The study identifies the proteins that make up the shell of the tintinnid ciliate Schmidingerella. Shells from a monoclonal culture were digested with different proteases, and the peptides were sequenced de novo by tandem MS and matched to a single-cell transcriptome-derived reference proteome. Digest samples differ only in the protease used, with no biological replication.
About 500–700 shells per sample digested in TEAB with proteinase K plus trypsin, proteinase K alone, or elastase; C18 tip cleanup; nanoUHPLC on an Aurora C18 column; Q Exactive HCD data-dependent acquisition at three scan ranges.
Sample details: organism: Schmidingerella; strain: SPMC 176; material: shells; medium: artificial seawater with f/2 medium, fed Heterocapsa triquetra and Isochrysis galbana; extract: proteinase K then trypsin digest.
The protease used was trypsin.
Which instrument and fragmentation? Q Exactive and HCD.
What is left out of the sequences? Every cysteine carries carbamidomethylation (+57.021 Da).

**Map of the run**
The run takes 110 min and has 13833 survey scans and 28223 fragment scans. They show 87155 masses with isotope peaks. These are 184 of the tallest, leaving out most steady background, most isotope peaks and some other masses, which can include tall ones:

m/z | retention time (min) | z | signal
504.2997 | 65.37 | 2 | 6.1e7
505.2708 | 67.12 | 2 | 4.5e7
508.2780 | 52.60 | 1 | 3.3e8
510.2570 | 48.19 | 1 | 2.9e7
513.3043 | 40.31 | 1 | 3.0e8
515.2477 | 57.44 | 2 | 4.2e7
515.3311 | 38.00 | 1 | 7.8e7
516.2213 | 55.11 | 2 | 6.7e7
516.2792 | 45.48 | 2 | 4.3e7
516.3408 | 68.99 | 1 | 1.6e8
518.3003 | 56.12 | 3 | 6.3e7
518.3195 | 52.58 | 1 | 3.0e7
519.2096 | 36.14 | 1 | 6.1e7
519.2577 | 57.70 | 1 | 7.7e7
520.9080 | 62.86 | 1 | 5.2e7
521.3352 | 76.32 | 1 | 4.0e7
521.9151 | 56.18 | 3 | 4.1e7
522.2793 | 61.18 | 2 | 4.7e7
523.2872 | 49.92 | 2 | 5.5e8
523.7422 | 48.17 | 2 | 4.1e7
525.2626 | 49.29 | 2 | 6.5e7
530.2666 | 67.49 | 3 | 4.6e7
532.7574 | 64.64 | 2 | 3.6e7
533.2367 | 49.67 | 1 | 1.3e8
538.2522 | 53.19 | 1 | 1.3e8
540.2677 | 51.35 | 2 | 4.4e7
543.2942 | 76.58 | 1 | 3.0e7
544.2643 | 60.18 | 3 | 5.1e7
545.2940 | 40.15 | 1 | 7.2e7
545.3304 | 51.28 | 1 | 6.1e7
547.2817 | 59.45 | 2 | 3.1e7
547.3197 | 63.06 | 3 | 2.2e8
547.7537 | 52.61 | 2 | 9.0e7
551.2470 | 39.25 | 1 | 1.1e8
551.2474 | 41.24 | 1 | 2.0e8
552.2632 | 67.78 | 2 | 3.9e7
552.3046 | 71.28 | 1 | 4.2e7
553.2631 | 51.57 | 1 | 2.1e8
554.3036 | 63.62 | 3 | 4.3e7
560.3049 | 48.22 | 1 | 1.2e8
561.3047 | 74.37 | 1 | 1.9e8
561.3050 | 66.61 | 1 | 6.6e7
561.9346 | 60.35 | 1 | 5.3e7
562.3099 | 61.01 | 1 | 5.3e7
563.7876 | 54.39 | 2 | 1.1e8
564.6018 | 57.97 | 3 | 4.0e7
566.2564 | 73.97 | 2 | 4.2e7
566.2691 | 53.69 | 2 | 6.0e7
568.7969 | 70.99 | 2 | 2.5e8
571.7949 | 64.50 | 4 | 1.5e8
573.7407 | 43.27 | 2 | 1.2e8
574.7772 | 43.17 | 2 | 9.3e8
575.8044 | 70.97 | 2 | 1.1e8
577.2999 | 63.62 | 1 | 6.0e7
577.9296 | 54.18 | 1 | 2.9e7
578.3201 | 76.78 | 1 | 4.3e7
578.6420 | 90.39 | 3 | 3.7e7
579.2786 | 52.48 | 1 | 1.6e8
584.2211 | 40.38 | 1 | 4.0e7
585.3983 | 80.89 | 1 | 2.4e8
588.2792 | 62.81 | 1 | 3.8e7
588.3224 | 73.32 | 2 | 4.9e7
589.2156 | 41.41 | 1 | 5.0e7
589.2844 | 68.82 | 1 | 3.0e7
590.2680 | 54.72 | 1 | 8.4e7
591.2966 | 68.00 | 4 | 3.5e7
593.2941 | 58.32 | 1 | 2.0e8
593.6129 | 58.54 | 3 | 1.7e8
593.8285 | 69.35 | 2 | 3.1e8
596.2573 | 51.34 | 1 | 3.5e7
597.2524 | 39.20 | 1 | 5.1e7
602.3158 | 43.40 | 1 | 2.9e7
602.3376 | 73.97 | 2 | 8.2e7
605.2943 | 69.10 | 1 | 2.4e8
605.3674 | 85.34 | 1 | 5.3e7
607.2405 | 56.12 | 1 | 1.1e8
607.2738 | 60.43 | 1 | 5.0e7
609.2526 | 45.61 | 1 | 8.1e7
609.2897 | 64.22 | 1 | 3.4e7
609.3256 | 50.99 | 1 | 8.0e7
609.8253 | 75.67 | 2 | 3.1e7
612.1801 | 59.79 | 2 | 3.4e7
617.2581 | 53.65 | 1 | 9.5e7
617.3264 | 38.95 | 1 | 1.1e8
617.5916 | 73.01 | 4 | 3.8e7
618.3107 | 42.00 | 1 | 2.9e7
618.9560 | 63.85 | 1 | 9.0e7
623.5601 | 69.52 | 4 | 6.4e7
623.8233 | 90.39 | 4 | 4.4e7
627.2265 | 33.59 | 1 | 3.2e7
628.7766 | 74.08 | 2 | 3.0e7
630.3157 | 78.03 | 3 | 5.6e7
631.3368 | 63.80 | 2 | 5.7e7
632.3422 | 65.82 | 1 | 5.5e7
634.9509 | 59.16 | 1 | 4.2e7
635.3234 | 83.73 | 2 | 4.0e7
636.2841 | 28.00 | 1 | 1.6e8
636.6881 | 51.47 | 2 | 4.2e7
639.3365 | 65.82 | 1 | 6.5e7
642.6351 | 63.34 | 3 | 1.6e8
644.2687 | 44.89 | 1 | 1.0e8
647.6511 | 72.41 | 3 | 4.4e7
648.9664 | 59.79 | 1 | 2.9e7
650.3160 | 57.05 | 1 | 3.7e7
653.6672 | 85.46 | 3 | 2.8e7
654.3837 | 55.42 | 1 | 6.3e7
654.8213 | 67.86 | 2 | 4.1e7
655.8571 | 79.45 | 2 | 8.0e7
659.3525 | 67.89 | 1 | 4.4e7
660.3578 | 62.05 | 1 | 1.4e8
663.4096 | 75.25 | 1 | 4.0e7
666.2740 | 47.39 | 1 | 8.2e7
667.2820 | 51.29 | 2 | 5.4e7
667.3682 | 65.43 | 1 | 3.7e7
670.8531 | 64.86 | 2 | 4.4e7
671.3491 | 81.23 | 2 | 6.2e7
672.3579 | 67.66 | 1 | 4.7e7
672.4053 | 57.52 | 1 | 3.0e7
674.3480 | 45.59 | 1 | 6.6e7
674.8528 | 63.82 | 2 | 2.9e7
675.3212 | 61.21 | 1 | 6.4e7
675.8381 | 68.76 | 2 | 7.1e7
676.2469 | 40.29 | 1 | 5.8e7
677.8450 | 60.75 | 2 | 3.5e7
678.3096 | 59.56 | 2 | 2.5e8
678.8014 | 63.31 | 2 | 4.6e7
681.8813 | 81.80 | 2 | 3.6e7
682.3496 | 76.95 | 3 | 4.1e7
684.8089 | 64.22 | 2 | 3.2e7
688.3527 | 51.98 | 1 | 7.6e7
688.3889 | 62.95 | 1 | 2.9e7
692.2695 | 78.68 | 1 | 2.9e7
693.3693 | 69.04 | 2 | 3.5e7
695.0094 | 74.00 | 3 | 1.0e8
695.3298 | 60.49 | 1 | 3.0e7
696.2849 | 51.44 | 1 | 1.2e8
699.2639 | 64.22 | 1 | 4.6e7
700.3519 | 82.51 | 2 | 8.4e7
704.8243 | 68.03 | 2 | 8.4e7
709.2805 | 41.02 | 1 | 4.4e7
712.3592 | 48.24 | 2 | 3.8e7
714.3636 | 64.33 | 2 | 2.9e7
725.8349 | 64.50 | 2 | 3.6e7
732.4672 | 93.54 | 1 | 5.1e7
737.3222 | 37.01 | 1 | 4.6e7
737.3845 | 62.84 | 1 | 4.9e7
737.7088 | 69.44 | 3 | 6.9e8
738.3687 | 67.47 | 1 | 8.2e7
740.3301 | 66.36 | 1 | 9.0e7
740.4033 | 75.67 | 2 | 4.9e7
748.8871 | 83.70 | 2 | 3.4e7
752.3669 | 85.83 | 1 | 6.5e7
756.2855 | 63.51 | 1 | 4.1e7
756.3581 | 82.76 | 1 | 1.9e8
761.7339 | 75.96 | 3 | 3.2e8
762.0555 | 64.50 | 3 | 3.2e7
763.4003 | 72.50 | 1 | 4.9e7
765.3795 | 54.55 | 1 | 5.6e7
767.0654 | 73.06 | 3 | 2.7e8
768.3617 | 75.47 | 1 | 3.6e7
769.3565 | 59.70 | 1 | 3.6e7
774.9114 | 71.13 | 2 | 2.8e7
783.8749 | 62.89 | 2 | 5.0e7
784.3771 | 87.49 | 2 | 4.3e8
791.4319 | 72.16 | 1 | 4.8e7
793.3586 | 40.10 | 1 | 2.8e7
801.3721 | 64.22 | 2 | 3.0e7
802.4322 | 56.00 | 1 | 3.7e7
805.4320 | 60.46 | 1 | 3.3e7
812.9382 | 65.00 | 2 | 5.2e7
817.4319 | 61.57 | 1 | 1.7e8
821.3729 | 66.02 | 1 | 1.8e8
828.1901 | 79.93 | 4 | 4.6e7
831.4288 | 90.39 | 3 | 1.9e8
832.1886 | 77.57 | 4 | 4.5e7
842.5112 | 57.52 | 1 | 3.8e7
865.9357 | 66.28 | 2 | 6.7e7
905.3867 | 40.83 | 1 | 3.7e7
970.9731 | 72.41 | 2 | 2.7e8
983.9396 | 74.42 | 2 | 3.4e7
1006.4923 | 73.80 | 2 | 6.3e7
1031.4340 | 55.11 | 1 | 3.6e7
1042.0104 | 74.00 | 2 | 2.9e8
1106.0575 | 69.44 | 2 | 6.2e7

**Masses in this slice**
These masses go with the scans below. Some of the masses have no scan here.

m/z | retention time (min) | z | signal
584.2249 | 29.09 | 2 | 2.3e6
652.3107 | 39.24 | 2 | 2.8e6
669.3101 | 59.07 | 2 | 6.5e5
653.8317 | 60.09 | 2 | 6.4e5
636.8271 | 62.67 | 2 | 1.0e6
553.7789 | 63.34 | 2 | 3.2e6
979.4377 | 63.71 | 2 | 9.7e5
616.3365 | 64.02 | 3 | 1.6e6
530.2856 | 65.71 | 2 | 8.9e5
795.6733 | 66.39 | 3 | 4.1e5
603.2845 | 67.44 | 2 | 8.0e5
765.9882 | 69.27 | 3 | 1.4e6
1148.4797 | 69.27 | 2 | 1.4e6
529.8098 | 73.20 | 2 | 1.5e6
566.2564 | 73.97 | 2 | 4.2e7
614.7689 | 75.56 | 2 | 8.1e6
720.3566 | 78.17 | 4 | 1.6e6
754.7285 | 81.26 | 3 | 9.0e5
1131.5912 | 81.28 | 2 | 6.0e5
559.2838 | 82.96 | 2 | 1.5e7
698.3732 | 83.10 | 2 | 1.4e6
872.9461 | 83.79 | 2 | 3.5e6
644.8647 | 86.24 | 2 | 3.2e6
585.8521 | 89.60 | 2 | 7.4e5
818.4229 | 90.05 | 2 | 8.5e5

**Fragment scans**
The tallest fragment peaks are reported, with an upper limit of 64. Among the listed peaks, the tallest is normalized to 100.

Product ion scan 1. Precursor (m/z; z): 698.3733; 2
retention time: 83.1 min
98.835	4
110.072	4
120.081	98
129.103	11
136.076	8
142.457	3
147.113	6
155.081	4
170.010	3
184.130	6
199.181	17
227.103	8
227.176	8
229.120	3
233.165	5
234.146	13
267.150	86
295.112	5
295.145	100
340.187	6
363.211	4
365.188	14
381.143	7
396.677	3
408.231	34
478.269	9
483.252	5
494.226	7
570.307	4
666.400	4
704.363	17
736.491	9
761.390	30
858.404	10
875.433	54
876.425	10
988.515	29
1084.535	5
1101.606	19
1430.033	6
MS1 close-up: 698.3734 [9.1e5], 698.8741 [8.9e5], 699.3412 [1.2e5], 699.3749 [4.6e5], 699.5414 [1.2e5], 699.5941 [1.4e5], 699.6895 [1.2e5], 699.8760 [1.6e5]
Peptide matches: {"FFLINGPEIMSK": 0.99}
Assignments:
F immonium 120.081
y1-H2O 129.103
y1 147.113
internal GP 155.081
internal LI-CO 199.181
internal PE 227.103
internal LI 227.176
y2 234.146
a2 267.150
b2 295.145
internal PEI 340.187
y3 365.188
b3 408.231
y4 478.269
y6 704.363
y7 761.390
y8-NH3 858.404
y8 875.433
y9 988.515
y10 1101.606

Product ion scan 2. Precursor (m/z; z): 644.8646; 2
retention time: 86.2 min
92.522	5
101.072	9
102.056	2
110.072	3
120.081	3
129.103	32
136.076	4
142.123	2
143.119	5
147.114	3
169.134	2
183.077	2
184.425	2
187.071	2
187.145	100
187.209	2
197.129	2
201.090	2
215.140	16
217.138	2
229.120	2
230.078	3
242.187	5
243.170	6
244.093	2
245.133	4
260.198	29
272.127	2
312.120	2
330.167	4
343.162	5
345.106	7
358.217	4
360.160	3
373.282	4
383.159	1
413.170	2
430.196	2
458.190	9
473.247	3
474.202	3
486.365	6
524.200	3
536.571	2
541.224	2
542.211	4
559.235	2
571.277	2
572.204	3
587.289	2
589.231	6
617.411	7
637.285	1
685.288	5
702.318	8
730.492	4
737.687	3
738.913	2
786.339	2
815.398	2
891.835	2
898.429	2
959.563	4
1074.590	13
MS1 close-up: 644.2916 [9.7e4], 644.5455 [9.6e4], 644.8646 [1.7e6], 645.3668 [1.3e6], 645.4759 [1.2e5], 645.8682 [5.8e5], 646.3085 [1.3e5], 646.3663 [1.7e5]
Peptide matches: {"TLDNDIMLIKL": 0.90, "TIDNDIMLIKL": 0.10}
Assignments (top candidate):
a2 187.145
b2-H2O 197.129
b2 215.140
internal IM-CO 217.138
internal LD 229.120
internal DN 230.078
y2-H2O 242.187
y2-NH3 243.170
internal IM 245.133
y2 260.198
b3 330.167
internal LDN 343.162
internal DND 345.106
internal IML 358.217
internal DIM 360.160
y3 373.282
internal LDND 458.190
internal DIML 473.247
internal NDIM 474.202
y4 486.365
b5-H2O 541.224
b5-NH3 542.211
b5 559.235
y5 617.411
y6 730.492
b7-NH3 786.339
b8-H2O 898.429
y8 959.563
y9 1074.590

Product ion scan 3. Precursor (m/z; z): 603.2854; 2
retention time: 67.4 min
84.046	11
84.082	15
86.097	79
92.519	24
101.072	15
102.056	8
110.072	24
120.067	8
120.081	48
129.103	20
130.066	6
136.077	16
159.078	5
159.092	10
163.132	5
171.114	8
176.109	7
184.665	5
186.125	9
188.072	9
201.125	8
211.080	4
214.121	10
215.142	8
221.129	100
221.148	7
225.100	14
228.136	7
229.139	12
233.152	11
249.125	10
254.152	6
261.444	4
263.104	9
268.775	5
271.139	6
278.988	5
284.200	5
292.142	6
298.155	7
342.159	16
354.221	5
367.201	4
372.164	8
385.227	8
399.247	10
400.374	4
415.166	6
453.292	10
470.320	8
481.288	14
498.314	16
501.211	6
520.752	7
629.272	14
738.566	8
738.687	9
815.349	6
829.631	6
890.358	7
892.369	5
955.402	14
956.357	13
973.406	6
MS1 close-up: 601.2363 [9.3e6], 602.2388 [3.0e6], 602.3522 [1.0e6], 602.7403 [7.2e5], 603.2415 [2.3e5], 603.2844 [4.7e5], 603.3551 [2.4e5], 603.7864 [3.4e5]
Peptide matches: {"SHFEQWGTLT": 0.99}
Assignments:
E-H2O immonium 84.046
L/I immonium 86.097
Q immonium 101.072
y1-H2O 102.056
H immonium 110.072
y1 120.067
F immonium 120.081
W immonium 159.092
y2-H2O 215.142
b2 225.100
y2 233.152
b3 372.164
b4 501.211
b5 629.272
b6 815.349
b8-H2O 955.402
b8 973.406

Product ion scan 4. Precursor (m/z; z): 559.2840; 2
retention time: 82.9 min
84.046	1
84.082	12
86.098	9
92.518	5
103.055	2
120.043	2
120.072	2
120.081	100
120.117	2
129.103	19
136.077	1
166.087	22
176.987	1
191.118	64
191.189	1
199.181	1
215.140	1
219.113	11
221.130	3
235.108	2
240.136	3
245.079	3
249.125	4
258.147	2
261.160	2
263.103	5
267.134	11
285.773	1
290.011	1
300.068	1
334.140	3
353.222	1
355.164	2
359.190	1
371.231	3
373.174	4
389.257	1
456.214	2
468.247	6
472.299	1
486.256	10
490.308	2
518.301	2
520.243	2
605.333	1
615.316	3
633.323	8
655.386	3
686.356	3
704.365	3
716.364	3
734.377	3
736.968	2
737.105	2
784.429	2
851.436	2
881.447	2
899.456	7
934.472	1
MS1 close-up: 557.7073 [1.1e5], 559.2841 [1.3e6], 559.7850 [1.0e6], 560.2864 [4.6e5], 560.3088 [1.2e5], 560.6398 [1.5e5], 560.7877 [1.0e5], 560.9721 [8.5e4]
Peptide matches: {"AFDEKLFTF": 0.99}
Assignments:
E-H2O immonium 84.046
K-NH3 immonium 84.082
L/I immonium 86.098
F immonium 120.081
y1 166.087
a2 191.118
b2 219.113
internal FD-CO 235.108
internal EK-H2O 240.136
internal DE 245.079
y2-H2O 249.125
internal EK 258.147
internal LF 261.160
internal FD 263.103
y2 267.134
b3 334.140
internal EKL-H2O 353.222
internal DEK-H2O 355.164
internal EKL 371.231
internal DEK 373.174
internal KLF 389.257
internal DEKL 486.256
internal KLFT 490.308
internal EKLF 518.301
internal FDEK 520.243
y5 655.386
b6-H2O 686.356
b6 704.365
y6 784.429
b7 851.436
y7-H2O 881.447
y7 899.456
b8-H2O 934.472

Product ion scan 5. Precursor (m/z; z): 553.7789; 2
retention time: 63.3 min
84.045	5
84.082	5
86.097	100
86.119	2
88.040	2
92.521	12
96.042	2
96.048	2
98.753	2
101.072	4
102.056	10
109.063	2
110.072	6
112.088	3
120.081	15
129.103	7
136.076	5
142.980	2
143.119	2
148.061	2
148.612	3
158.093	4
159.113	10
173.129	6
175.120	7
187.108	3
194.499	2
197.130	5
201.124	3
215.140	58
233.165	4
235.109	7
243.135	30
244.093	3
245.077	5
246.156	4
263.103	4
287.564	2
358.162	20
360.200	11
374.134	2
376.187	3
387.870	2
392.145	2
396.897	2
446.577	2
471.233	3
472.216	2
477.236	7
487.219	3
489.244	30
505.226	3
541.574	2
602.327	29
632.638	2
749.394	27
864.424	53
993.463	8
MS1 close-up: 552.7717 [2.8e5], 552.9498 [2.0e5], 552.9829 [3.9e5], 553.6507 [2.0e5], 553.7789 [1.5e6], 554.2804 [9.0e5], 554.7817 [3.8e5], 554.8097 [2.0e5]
Peptide matches: {"LEDFIENAR": 0.99}
Assignments:
E-H2O immonium 84.045
L/I immonium 86.097
D immonium 88.040
E immonium 102.056
R-NH3 immonium 112.088
F immonium 120.081
y1-NH3 158.093
y1 175.120
a2 215.140
internal DF-CO 235.109
b2 243.135
internal EN 244.093
internal ED 245.077
y2 246.156
internal DF 263.103
b3 358.162
y3 360.200
internal EDF-H2O 374.134
internal DFI 376.187
internal EDF 392.145
y4-H2O 471.233
y4-NH3 472.216
a4 477.236
b4-H2O 487.219
y4 489.244
b4 505.226
y5 602.327
y6 749.394
y7 864.424
y8 993.463

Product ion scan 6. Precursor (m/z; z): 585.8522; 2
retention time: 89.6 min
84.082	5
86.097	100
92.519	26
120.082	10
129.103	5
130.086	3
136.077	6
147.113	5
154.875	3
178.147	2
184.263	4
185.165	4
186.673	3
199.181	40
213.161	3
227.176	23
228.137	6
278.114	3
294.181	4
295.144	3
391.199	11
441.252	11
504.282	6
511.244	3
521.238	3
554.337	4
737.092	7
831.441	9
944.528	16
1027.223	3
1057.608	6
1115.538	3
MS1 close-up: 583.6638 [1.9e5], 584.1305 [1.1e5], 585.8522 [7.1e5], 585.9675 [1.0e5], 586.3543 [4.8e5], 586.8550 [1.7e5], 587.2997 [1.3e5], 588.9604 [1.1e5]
Peptide matches: {"ILLNYIFFK": 0.99}
Assignments:
K-NH3 immonium 84.082
L/I immonium 86.097
F immonium 120.082
y1-H2O 129.103
y1-NH3 130.086
Y immonium 136.077
y1 147.113
a2 199.181
b2 227.176
internal LN 228.137
internal NY 278.114
y2 294.181
internal FF 295.144
internal LNY 391.199
y3 441.252
internal LLNY 504.282
y4 554.337
y6 831.441
y7 944.528
y8 1057.608

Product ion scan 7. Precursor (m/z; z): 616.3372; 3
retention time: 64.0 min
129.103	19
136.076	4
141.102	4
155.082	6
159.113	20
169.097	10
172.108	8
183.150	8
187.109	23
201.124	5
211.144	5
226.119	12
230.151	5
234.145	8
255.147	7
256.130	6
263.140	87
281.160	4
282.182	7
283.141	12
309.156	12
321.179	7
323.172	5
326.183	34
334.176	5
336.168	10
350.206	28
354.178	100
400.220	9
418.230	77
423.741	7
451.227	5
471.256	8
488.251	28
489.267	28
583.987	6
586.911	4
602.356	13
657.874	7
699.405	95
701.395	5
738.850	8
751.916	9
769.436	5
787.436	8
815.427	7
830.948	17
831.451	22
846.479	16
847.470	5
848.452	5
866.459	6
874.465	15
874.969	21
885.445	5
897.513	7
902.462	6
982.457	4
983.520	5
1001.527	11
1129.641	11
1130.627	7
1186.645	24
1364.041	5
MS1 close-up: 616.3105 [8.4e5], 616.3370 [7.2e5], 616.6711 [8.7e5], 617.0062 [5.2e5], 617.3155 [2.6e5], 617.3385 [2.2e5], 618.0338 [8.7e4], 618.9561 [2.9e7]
Peptide matches: {"VSSASTKGPSVFPLAPSSK": 0.99}
Assignments:
y1-H2O 129.103
internal GP 155.082
a2 159.113
b2-H2O 169.097
internal PL-CO 183.150
b2 187.109
internal PL 211.144
internal TK 230.151
y2 234.145
b3-H2O 256.130
internal PLA 282.182
y3 321.179
internal SVF 334.176
y7²⁺ 350.206
y4-H2O 400.220
y4 418.230
y8²⁺ 423.741
y5-H2O 471.256
y5 489.267
y6 602.356
y13²⁺ 657.874
y7 699.405
y15²⁺ 751.916
y16²⁺ 787.436
b9 815.427
y17²⁺ 830.948
y17²⁺ 13C 831.451
y8 846.479
y18²⁺ 874.465
y18²⁺ 13C 874.969
b10 902.462
b11-H2O 983.520
b11 1001.527
y11 1129.641
y12 1186.645

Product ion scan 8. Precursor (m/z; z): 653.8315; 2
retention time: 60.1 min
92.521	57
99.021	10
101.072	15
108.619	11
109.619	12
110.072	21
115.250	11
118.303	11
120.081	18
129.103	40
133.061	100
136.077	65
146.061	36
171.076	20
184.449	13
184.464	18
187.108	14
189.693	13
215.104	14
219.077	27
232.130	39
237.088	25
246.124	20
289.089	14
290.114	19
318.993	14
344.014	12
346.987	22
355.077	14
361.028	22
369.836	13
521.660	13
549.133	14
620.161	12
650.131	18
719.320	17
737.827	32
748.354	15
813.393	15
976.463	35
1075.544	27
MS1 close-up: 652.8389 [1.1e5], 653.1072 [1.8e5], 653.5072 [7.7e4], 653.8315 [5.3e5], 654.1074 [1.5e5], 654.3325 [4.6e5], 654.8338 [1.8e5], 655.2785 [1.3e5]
Peptide matches: {"DLKPETEYVVN": 0.75}
Assignments:
y1 133.061
Y immonium 136.077
y2-NH3 215.104
y2 232.130
b7 813.393
b8 976.463
b9 1075.544

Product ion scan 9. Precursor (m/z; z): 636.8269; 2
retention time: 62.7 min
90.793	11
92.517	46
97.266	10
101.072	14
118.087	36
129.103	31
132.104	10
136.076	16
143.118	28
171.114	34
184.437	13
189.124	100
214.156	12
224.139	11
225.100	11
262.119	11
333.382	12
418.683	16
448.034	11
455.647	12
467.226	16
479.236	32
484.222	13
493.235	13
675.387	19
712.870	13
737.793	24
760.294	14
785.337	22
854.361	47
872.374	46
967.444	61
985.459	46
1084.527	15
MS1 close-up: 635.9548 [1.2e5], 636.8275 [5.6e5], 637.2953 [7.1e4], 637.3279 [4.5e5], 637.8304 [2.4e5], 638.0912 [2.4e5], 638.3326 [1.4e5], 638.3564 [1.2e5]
Peptide matches: {"SGVSHSETSLVAV": 0.90}
Assignments:
y1 118.087
y2-H2O 171.114
y2 189.124
internal SH 225.100
b10-H2O²⁺ 484.222
b10²⁺ 493.235
b8 785.337
b9-H2O 854.361
b9 872.374
b10-H2O 967.444
b10 985.459
b11 1084.527

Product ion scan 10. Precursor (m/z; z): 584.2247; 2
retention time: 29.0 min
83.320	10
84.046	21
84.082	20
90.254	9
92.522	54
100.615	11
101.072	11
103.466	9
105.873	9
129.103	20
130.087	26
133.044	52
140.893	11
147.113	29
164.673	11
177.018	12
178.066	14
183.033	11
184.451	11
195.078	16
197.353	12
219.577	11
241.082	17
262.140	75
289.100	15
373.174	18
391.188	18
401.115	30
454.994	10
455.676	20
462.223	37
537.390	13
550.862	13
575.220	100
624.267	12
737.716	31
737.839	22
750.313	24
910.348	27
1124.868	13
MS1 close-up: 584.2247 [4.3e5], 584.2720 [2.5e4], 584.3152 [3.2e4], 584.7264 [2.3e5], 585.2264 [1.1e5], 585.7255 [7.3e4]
Peptide matches: {"QECCQAEDK": 0.99}
Assignments:
E-H2O immonium 84.046
K-NH3 immonium 84.082
a1 101.072
y1-H2O 129.103
y1-NH3 130.087
C(cam) immonium 133.044
y1 147.113
b2-NH3 241.082
y2 262.140
internal CQ 289.100
y3-H2O 373.174
y3 391.188
b3-NH3 401.115
y7²⁺ 455.676
y4 462.223
parent-H2O²⁺ 575.220
y6 750.313
y7 910.348

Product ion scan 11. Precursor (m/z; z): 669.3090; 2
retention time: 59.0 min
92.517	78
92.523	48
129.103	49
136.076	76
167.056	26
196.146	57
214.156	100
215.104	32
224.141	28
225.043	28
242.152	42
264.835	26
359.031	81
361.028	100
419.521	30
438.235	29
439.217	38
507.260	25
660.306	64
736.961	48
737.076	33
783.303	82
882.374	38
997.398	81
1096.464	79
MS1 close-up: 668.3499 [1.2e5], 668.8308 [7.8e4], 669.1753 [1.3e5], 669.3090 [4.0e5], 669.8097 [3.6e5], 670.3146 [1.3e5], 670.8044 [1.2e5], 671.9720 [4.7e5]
Peptide matches: {"QIVDVCMESEK": 0.90}
Assignments:
y1-H2O 129.103
a2 214.156
internal VD 215.104
b2-H2O 224.141
b2 242.152
b4-H2O 438.235
b4-NH3 439.217
parent-H2O²⁺ 660.306
y6 783.303
y7 882.374
y8 997.398
y9 1096.464

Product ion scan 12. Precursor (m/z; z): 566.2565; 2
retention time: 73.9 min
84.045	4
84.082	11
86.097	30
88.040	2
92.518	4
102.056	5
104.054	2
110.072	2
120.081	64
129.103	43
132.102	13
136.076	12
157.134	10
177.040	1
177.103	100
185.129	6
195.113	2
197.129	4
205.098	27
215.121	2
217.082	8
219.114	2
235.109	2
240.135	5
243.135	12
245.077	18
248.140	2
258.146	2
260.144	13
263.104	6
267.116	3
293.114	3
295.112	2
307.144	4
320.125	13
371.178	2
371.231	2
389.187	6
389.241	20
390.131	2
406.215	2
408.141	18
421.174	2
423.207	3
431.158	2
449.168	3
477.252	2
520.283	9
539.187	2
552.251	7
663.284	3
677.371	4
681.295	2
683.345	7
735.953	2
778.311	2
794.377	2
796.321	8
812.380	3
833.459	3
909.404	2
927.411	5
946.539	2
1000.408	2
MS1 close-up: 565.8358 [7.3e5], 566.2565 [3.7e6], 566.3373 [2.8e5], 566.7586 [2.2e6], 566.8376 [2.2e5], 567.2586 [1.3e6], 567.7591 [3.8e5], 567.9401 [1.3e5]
Peptide matches: {"GFDEYMKEL": 0.99}
Assignments:
E-H2O immonium 84.045
K-NH3 immonium 84.082
L/I immonium 86.097
D immonium 88.040
E immonium 102.056
M immonium 104.054
F immonium 120.081
y1 132.102
Y immonium 136.076
a2 177.103
b2 205.098
internal DE-CO 217.082
internal FD-CO 235.109
internal KE-H2O 240.135
y2-H2O 243.135
internal DE 245.077
internal KE 258.146
internal MK 260.144
internal FD 263.104
internal YM-CO 267.116
internal EY 293.114
internal YM 295.112
b3 320.125
internal MKE-H2O 371.178
y3-H2O 371.231
internal MKE 389.187
y3 389.241
internal DEY-H2O 390.131
internal DEY 408.141
a4 421.174
internal YMK 423.207
b4-H2O 431.158
b4 449.168
y4 520.283
internal EYMK 552.251
y5 683.345
y6-H2O 794.377
y6 812.380
y7-H2O 909.404
y7 927.411
b8 1000.408

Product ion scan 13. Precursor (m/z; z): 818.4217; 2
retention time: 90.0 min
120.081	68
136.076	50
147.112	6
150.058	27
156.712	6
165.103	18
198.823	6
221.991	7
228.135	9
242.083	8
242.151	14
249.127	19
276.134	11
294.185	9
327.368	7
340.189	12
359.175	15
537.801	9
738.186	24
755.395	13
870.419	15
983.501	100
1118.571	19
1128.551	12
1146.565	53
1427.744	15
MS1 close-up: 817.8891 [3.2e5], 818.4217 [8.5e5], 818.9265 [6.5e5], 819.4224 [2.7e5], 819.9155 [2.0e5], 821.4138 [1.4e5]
Peptide matches: {"IPELSQSLDYIQVM": 0.90}
Assignments:
Y immonium 136.076
y1 150.058
internal QV 228.135
internal IQ 242.151
y2 249.127
b3 340.189
y3-H2O 359.175
b7 755.395
b9 983.501
a10 1118.571
b10-H2O 1128.551
b10 1146.565

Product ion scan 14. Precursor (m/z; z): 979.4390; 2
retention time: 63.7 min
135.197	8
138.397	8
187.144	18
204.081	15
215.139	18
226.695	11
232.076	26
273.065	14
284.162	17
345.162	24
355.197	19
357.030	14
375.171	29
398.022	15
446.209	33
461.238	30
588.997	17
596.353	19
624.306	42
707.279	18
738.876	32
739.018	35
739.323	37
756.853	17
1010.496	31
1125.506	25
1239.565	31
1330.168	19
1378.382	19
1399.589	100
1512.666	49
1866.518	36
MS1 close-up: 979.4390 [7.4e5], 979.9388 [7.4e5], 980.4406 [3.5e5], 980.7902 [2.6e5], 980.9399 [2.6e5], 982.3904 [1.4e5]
Peptide matches: {"TICALCNDSSLDFNEAK": 0.99}
Assignments:
a2 187.144
internal CA-CO 204.081
b2 215.139
internal CA 232.076
internal ICA 345.162
b3 375.171
b4 446.209
y4 461.238
y13²⁺ 756.853
y9 1010.496
y10 1125.506
y11 1239.565
y12 1399.589
y13 1512.666

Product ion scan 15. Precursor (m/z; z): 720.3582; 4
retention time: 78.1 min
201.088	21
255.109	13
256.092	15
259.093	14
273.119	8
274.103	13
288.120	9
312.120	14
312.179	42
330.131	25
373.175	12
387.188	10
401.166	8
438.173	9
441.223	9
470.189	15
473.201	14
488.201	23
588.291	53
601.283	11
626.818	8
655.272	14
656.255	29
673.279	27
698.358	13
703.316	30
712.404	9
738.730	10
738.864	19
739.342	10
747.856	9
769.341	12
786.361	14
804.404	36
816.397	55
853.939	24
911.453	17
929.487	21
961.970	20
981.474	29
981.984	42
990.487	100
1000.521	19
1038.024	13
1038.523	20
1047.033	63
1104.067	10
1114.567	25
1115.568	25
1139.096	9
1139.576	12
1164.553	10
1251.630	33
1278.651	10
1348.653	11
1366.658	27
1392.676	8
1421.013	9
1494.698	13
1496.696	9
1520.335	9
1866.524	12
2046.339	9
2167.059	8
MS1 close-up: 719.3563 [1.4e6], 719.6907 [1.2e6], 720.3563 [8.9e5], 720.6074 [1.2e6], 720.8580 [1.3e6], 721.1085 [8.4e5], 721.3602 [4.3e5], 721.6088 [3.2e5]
Peptide matches: {"NASAEEAIIGTDVLQDHNAILDFEHR": 0.99}
Assignments:
internal AE 201.088
b3-H2O 255.109
b3-NH3 256.092
internal EE 259.093
b3 273.119
internal GTD 274.103
internal SAE 288.120
internal AEE-H2O 312.120
y2 312.179
internal AEE 330.131
internal GTDV 373.175
internal IGTD 387.188
internal AEEA 401.166
internal DHNA 438.173
y3 441.223
b5 473.201
y4 588.291
b7-H2O 655.272
b7-NH3 656.255
b7 673.279
y18³⁺ 698.358
y5 703.316
y12-H2O²⁺ 738.864
y12-NH3²⁺ 739.342
y12²⁺ 747.856
b8-NH3 769.341
b8 786.361
y13²⁺ 804.404
y6 816.397
y14²⁺ 853.939
y15²⁺ 911.453
y7 929.487
y16²⁺ 961.970
y17-H2O²⁺ 981.474
y17-NH3²⁺ 981.984
y17²⁺ 990.487
y8 1000.521
y18-H2O²⁺ 1038.024
y18-NH3²⁺ 1038.523
y18²⁺ 1047.033
y9 1114.567
y9 13C 1115.568
y20²⁺ 1139.096
y10 1251.630
y11-H2O 1348.653
y11 1366.658
y12 1494.698

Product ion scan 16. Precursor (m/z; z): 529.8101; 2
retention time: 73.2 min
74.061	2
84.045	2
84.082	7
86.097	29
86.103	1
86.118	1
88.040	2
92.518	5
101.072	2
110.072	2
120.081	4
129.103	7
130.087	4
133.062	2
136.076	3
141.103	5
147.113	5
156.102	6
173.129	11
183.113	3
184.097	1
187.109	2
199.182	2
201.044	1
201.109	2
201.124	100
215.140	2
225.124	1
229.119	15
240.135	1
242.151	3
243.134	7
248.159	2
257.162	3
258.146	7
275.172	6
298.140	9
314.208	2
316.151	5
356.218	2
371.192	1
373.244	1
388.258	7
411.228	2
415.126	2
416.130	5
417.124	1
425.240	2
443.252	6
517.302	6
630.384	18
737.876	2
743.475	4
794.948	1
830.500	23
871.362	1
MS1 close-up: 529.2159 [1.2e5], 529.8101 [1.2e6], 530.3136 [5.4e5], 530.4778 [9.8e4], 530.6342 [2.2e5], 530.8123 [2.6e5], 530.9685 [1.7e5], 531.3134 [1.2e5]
Peptide matches: {"DISILEIQK": 0.99}
Assignments:
E-H2O immonium 84.045
K-NH3 immonium 84.082
L/I immonium 86.097
a1 88.040
Q immonium 101.072
y1-H2O 129.103
y1-NH3 130.087
y1 147.113
a2 201.124
internal LE-CO 215.140
internal LE-H2O 225.124
b2 229.119
internal IQ 242.151
internal LE 243.134
y2-H2O 257.162
y2-NH3 258.146
y2 275.172
b3-H2O 298.140
internal ISI 314.208
b3 316.151
internal ILE 356.218
internal EIQ 371.192
y3 388.258
b4-H2O 411.228
internal SILE 443.252
y4 517.302
y5 630.384
y6 743.475
y7 830.500

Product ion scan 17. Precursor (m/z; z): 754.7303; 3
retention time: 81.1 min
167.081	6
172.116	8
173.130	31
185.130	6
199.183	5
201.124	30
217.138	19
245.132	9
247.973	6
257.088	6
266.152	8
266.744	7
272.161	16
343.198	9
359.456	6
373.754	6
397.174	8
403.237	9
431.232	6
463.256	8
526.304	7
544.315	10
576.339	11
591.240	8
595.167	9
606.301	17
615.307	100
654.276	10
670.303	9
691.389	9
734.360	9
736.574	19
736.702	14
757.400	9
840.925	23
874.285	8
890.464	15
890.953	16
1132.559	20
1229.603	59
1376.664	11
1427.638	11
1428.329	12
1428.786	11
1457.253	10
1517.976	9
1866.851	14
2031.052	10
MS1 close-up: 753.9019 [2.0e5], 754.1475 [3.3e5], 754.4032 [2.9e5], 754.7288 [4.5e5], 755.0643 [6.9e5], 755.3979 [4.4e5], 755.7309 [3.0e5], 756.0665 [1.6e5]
Peptide matches: {"TVAAPSVFIFPPSDEQLKSGTA": 0.90}
Assignments:
a2 173.130
b2 201.124
b3 272.161
b4 343.198
internal PPSD 397.174
internal PSVF 431.232
y5 463.256
internal PSVFI 544.315
y6 576.339
y12-H2O²⁺ 606.301
y12²⁺ 615.307
internal PPSDEQ 654.276
internal PSDEQL 670.303
internal PSVFIF 691.389
y11 1132.559
y12 1229.603
y13 1376.664

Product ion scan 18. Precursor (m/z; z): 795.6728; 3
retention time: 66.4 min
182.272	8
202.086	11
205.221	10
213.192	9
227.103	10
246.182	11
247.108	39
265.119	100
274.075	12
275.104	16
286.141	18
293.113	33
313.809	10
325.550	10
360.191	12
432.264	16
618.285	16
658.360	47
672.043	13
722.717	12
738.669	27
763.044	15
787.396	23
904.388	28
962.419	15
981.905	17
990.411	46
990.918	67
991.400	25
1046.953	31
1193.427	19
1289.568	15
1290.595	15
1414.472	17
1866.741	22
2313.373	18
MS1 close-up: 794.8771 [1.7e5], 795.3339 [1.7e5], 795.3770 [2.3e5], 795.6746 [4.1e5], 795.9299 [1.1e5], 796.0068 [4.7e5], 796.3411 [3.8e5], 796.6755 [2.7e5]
Peptide matches: {"EYIGDMYSHDGNTDEPEWVK": 0.90}
Assignments:
internal EP 227.103
y2 246.182
a2 265.119
b2-H2O 275.104
internal IGD 286.141
b2 293.113
y3 432.264
y5 658.360
y6 787.396
y15²⁺ 904.388
y17-NH3²⁺ 981.905
y17²⁺ 990.411
y17²⁺ 13C 990.918
y18²⁺ 1046.953
y11 1289.568

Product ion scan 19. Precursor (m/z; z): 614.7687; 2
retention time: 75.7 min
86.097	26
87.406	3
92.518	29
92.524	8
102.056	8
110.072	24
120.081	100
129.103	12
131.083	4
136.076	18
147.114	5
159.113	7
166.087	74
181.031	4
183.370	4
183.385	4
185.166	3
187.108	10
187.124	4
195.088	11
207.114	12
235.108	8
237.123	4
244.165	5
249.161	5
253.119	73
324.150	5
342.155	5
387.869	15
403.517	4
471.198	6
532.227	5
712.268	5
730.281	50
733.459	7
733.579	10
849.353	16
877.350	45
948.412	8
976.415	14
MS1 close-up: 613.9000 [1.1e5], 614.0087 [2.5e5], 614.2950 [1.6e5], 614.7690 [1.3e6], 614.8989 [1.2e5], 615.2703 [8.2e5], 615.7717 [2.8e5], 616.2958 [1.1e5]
Peptide matches: {"HGFESGDFVSF": 0.99}
Assignments:
E immonium 102.056
H immonium 110.072
F immonium 120.081
internal VS-CO 159.113
y1 166.087
internal VS 187.108
b2 195.088
y2-H2O 235.108
y2 253.119
b3-H2O 324.150
b3 342.155
b4 471.198
b10²⁺ 532.227
b7-H2O 712.268
b7 730.281
a8 849.353
b8 877.350
b9 976.415

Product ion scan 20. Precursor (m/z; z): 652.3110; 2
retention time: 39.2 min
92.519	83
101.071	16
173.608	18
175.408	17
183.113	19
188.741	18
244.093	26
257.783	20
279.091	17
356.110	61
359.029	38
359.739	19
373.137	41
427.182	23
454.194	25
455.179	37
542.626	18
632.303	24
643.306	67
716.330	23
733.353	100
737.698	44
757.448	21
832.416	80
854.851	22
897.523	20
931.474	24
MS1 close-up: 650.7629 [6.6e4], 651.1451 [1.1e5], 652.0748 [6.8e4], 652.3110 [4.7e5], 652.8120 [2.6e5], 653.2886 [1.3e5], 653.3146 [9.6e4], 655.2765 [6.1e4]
Peptide matches: {"QDEVVTNNGEAK": 0.90}
Assignments:
a1 101.071
b2 244.093
b3-NH3 356.110
b3 373.137
b4-H2O 454.194
b4-NH3 455.179
y6 632.303
parent-H2O²⁺ 643.306
y7-NH3 716.330
y7 733.353
y8 832.416
y9 931.474

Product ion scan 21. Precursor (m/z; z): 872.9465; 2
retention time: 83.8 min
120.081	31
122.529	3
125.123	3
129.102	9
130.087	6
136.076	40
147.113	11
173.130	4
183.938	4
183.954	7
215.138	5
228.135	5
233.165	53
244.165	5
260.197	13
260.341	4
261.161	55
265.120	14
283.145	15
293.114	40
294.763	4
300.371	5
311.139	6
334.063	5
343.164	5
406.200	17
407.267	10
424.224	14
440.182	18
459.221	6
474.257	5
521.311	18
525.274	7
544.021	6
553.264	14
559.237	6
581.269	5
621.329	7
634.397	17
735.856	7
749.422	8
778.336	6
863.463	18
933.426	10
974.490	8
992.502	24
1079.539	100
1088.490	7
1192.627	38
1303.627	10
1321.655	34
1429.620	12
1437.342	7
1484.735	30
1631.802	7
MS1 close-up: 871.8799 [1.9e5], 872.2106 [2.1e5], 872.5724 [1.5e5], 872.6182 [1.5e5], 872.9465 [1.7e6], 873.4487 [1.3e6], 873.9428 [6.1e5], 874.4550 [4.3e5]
Peptide matches: {"LFYELSENDLNFIK": 0.99}
Assignments:
F immonium 120.081
y1-H2O 129.102
y1-NH3 130.087
Y immonium 136.076
y1 147.113
internal LN 228.135
a2 233.165
y2 260.197
b2 261.161
internal YE-CO 265.120
internal FY-CO 283.145
internal YE 293.114
internal FY 311.139
internal NDL 343.164
internal YEL 406.200
y3 407.267
b3 424.224
internal FYE 440.182
y4 521.311
a4 525.274
b4 553.264
y5 634.397
y6 749.422
y7 863.463
y8-H2O 974.490
y8 992.502
y9 1079.539
y10 1192.627
y11 1321.655
y12 1484.735
y13 1631.802

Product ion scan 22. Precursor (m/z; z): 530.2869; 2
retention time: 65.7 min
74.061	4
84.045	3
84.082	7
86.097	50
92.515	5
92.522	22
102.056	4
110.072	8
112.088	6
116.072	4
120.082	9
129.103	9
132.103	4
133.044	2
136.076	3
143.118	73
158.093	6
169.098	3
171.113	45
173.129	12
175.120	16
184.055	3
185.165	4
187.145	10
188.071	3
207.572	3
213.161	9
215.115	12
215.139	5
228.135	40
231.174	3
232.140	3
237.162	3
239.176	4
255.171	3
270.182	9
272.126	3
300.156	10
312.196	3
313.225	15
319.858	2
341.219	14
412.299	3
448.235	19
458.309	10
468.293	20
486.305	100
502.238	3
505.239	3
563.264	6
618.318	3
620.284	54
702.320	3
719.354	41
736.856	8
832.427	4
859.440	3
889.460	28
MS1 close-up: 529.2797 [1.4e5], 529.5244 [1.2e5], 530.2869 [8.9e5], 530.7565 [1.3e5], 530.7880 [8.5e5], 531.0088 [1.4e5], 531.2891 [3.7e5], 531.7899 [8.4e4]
Peptide matches: {"AVGLVGDLCR": 0.99}
Assignments:
L/I immonium 86.097
R-NH3 immonium 112.088
C(cam) immonium 133.044
a2 143.118
y1-NH3 158.093
b2 171.113
y1 175.120
internal LV-CO 185.165
internal LV 213.161
b3 228.135
internal VGL 270.182
internal VGD 272.126
a4 313.225
b4 341.219
y3 448.235
y4 563.264
y5 620.284
y6-NH3 702.320
y6 719.354
y8 889.460

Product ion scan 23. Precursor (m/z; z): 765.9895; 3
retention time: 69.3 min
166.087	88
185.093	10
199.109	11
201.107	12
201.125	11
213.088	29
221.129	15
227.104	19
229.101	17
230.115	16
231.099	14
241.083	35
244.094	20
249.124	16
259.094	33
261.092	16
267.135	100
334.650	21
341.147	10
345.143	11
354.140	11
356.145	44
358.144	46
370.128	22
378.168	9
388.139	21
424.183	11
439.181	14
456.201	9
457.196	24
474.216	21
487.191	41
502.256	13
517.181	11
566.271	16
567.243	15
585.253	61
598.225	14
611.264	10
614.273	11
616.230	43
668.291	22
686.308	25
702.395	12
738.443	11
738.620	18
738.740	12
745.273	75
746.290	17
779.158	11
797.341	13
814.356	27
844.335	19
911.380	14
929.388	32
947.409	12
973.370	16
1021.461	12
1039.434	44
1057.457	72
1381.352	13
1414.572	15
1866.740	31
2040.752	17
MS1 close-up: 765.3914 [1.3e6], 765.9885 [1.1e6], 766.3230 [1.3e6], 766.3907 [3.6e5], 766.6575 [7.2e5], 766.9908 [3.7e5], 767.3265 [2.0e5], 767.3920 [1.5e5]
Peptide matches: {"PEETQTQDQPMEEEEVETF": 0.99}
Assignments:
y1 166.087
a2 199.109
internal PM-CO 201.107
internal ET-H2O 213.088
b2 227.104
internal PM 229.101
internal TQ 230.115
internal ET 231.099
internal EE-H2O 241.083
internal QD 244.094
y2-H2O 249.124
internal EE 259.094
internal ME 261.092
y2 267.135
internal DQP 341.147
internal TQD 345.143
b3 356.145
internal PME 358.144
internal EEE-H2O 370.128
y3-H2O 378.168
internal EEE 388.139
b4-H2O 439.181
b4 457.196
internal PMEE 487.191
internal EEEE 517.181
b5-H2O 567.243
b5 585.253
internal PMEEE 616.230
b6-H2O 668.291
b6 686.308
internal PMEEEE 745.273
b7-NH3 797.341
b7 814.356
b8-H2O 911.380
b8 929.388
b9-H2O 1039.434
b9 1057.457
b12 1414.572

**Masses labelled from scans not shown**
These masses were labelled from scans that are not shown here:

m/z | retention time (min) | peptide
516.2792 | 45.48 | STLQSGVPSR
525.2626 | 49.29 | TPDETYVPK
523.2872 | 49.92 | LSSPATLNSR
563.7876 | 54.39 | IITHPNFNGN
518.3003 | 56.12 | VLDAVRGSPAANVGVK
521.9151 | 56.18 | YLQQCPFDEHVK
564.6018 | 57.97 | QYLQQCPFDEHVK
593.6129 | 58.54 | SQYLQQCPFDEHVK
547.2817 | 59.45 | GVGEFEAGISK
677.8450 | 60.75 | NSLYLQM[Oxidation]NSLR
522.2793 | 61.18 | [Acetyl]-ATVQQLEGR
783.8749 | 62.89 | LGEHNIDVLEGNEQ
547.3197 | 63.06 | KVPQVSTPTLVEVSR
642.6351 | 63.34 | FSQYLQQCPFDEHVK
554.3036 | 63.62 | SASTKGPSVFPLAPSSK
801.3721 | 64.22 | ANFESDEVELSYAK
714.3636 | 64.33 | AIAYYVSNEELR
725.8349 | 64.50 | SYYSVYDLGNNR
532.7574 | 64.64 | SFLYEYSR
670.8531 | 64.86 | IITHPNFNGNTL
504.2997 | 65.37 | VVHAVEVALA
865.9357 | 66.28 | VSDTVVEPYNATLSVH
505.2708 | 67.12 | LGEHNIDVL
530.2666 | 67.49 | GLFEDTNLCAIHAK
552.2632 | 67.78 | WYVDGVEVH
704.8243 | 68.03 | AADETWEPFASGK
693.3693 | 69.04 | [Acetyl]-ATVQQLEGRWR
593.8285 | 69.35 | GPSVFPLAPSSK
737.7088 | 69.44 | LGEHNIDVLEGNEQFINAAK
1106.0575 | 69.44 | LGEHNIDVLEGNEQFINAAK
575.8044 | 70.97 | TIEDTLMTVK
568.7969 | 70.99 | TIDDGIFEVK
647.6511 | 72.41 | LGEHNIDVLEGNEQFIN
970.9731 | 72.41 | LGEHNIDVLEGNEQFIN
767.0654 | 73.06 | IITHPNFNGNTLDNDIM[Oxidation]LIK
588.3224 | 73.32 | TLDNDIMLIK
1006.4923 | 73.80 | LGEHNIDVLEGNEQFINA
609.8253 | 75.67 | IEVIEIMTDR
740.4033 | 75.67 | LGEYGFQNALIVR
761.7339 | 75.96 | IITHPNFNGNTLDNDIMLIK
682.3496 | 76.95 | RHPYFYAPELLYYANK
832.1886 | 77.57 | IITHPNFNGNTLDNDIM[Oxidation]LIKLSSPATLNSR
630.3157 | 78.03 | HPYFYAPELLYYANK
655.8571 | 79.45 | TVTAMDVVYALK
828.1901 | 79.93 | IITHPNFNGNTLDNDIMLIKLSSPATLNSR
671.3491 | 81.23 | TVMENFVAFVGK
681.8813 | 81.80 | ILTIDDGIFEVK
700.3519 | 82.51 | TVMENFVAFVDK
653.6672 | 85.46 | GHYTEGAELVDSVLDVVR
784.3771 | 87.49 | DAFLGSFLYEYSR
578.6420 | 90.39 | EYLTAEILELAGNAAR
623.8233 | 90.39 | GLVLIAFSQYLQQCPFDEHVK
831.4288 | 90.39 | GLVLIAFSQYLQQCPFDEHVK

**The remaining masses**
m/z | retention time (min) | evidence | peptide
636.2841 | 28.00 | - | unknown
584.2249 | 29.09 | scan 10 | QECCQAEDK
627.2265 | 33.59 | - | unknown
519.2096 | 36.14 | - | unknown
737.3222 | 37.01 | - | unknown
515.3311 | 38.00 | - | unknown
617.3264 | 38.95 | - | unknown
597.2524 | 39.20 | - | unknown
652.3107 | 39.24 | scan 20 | QDEVVTNNGEAK
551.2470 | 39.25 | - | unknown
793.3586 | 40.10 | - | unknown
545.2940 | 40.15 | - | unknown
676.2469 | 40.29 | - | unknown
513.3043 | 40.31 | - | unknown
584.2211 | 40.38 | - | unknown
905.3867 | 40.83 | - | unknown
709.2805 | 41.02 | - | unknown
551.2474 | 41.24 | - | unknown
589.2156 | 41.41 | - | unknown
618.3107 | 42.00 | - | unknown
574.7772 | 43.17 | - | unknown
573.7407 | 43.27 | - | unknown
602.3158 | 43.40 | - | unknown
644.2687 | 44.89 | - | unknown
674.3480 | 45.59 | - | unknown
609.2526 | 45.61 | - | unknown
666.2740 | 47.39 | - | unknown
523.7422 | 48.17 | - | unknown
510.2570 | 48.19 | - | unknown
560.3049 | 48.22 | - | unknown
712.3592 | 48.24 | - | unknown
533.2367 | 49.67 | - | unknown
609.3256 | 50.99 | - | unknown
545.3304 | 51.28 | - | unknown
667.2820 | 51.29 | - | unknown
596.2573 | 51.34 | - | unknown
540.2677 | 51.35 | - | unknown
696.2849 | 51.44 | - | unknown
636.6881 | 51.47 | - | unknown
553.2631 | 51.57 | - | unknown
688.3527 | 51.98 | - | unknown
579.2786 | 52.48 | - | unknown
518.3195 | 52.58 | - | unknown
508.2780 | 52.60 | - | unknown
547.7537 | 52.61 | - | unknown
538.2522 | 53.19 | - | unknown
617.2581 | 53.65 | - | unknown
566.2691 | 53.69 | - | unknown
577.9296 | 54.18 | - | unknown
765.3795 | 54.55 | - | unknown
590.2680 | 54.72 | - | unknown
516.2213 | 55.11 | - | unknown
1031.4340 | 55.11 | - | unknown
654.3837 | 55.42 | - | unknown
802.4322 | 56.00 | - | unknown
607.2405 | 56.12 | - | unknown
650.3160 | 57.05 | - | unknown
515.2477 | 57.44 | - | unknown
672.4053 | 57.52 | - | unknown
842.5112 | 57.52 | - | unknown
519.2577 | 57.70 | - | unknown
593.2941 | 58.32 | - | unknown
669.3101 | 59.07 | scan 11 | QIVDVCMESEK
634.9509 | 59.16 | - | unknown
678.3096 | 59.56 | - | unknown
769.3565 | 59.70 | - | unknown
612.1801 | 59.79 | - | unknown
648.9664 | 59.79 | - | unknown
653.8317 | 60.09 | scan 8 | DLKPETEYVVN (uncertain)
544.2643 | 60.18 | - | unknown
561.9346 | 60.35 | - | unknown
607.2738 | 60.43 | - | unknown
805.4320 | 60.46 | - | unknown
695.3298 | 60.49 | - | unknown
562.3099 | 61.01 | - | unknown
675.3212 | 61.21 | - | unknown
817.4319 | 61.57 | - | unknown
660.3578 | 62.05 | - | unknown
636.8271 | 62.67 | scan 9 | SGVSHSETSLVAV
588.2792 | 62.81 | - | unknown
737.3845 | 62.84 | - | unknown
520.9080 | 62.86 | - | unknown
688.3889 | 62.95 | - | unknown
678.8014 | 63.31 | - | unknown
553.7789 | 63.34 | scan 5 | LEDFIENAR
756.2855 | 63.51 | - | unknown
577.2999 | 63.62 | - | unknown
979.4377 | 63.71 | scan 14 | TICALCNDSSLDFNEAK
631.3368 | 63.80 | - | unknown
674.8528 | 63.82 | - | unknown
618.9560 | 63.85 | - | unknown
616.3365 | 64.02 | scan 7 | VSSASTKGPSVFPLAPSSK
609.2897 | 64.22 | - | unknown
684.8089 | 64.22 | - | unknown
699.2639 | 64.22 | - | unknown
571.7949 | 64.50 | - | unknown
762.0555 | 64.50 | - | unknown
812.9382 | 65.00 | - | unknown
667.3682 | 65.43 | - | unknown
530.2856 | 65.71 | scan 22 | AVGLVGDLCR
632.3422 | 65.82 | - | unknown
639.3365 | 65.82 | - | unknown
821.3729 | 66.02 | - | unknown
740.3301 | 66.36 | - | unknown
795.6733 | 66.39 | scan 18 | EYIGDMYSHDGNTDEPEWVK
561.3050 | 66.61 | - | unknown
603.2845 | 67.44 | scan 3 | SHFEQWGTLT
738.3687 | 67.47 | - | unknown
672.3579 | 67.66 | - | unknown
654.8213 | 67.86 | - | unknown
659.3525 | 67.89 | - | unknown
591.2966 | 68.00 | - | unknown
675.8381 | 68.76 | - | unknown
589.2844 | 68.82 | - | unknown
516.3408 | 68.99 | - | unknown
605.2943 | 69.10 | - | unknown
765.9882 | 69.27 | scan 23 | PEETQTQDQPMEEEEVETF
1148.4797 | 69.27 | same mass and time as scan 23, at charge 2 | PEETQTQDQPMEEEEVETF
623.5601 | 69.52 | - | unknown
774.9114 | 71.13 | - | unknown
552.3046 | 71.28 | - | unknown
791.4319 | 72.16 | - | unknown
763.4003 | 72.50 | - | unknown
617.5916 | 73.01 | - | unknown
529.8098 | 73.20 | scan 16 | DISILEIQK
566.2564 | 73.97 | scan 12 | GFDEYMKEL
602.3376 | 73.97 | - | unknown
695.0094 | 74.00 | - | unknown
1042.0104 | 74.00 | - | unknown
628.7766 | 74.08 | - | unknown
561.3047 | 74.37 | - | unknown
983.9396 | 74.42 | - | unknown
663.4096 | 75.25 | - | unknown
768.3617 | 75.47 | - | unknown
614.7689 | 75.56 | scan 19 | HGFESGDFVSF
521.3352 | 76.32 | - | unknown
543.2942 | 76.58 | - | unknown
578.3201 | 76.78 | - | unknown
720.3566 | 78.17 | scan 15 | NASAEEAIIGTDVLQDHNAILDFEHR
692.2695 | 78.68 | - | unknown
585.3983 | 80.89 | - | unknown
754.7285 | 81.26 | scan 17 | TVAAPSVFIFPPSDEQLKSGTA
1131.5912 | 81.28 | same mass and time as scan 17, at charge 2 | TVAAPSVFIFPPSDEQLKSGTA
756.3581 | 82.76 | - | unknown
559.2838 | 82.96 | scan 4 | AFDEKLFTF
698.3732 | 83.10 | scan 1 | FFLINGPEIMSK
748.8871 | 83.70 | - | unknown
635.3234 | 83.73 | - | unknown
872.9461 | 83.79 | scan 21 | LFYELSENDLNFIK
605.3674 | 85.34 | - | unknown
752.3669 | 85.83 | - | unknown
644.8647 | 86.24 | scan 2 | TLDNDIMLIKL
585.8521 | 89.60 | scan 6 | ILLNYIFFK
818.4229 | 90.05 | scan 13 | IPELSQSLDYIQVM
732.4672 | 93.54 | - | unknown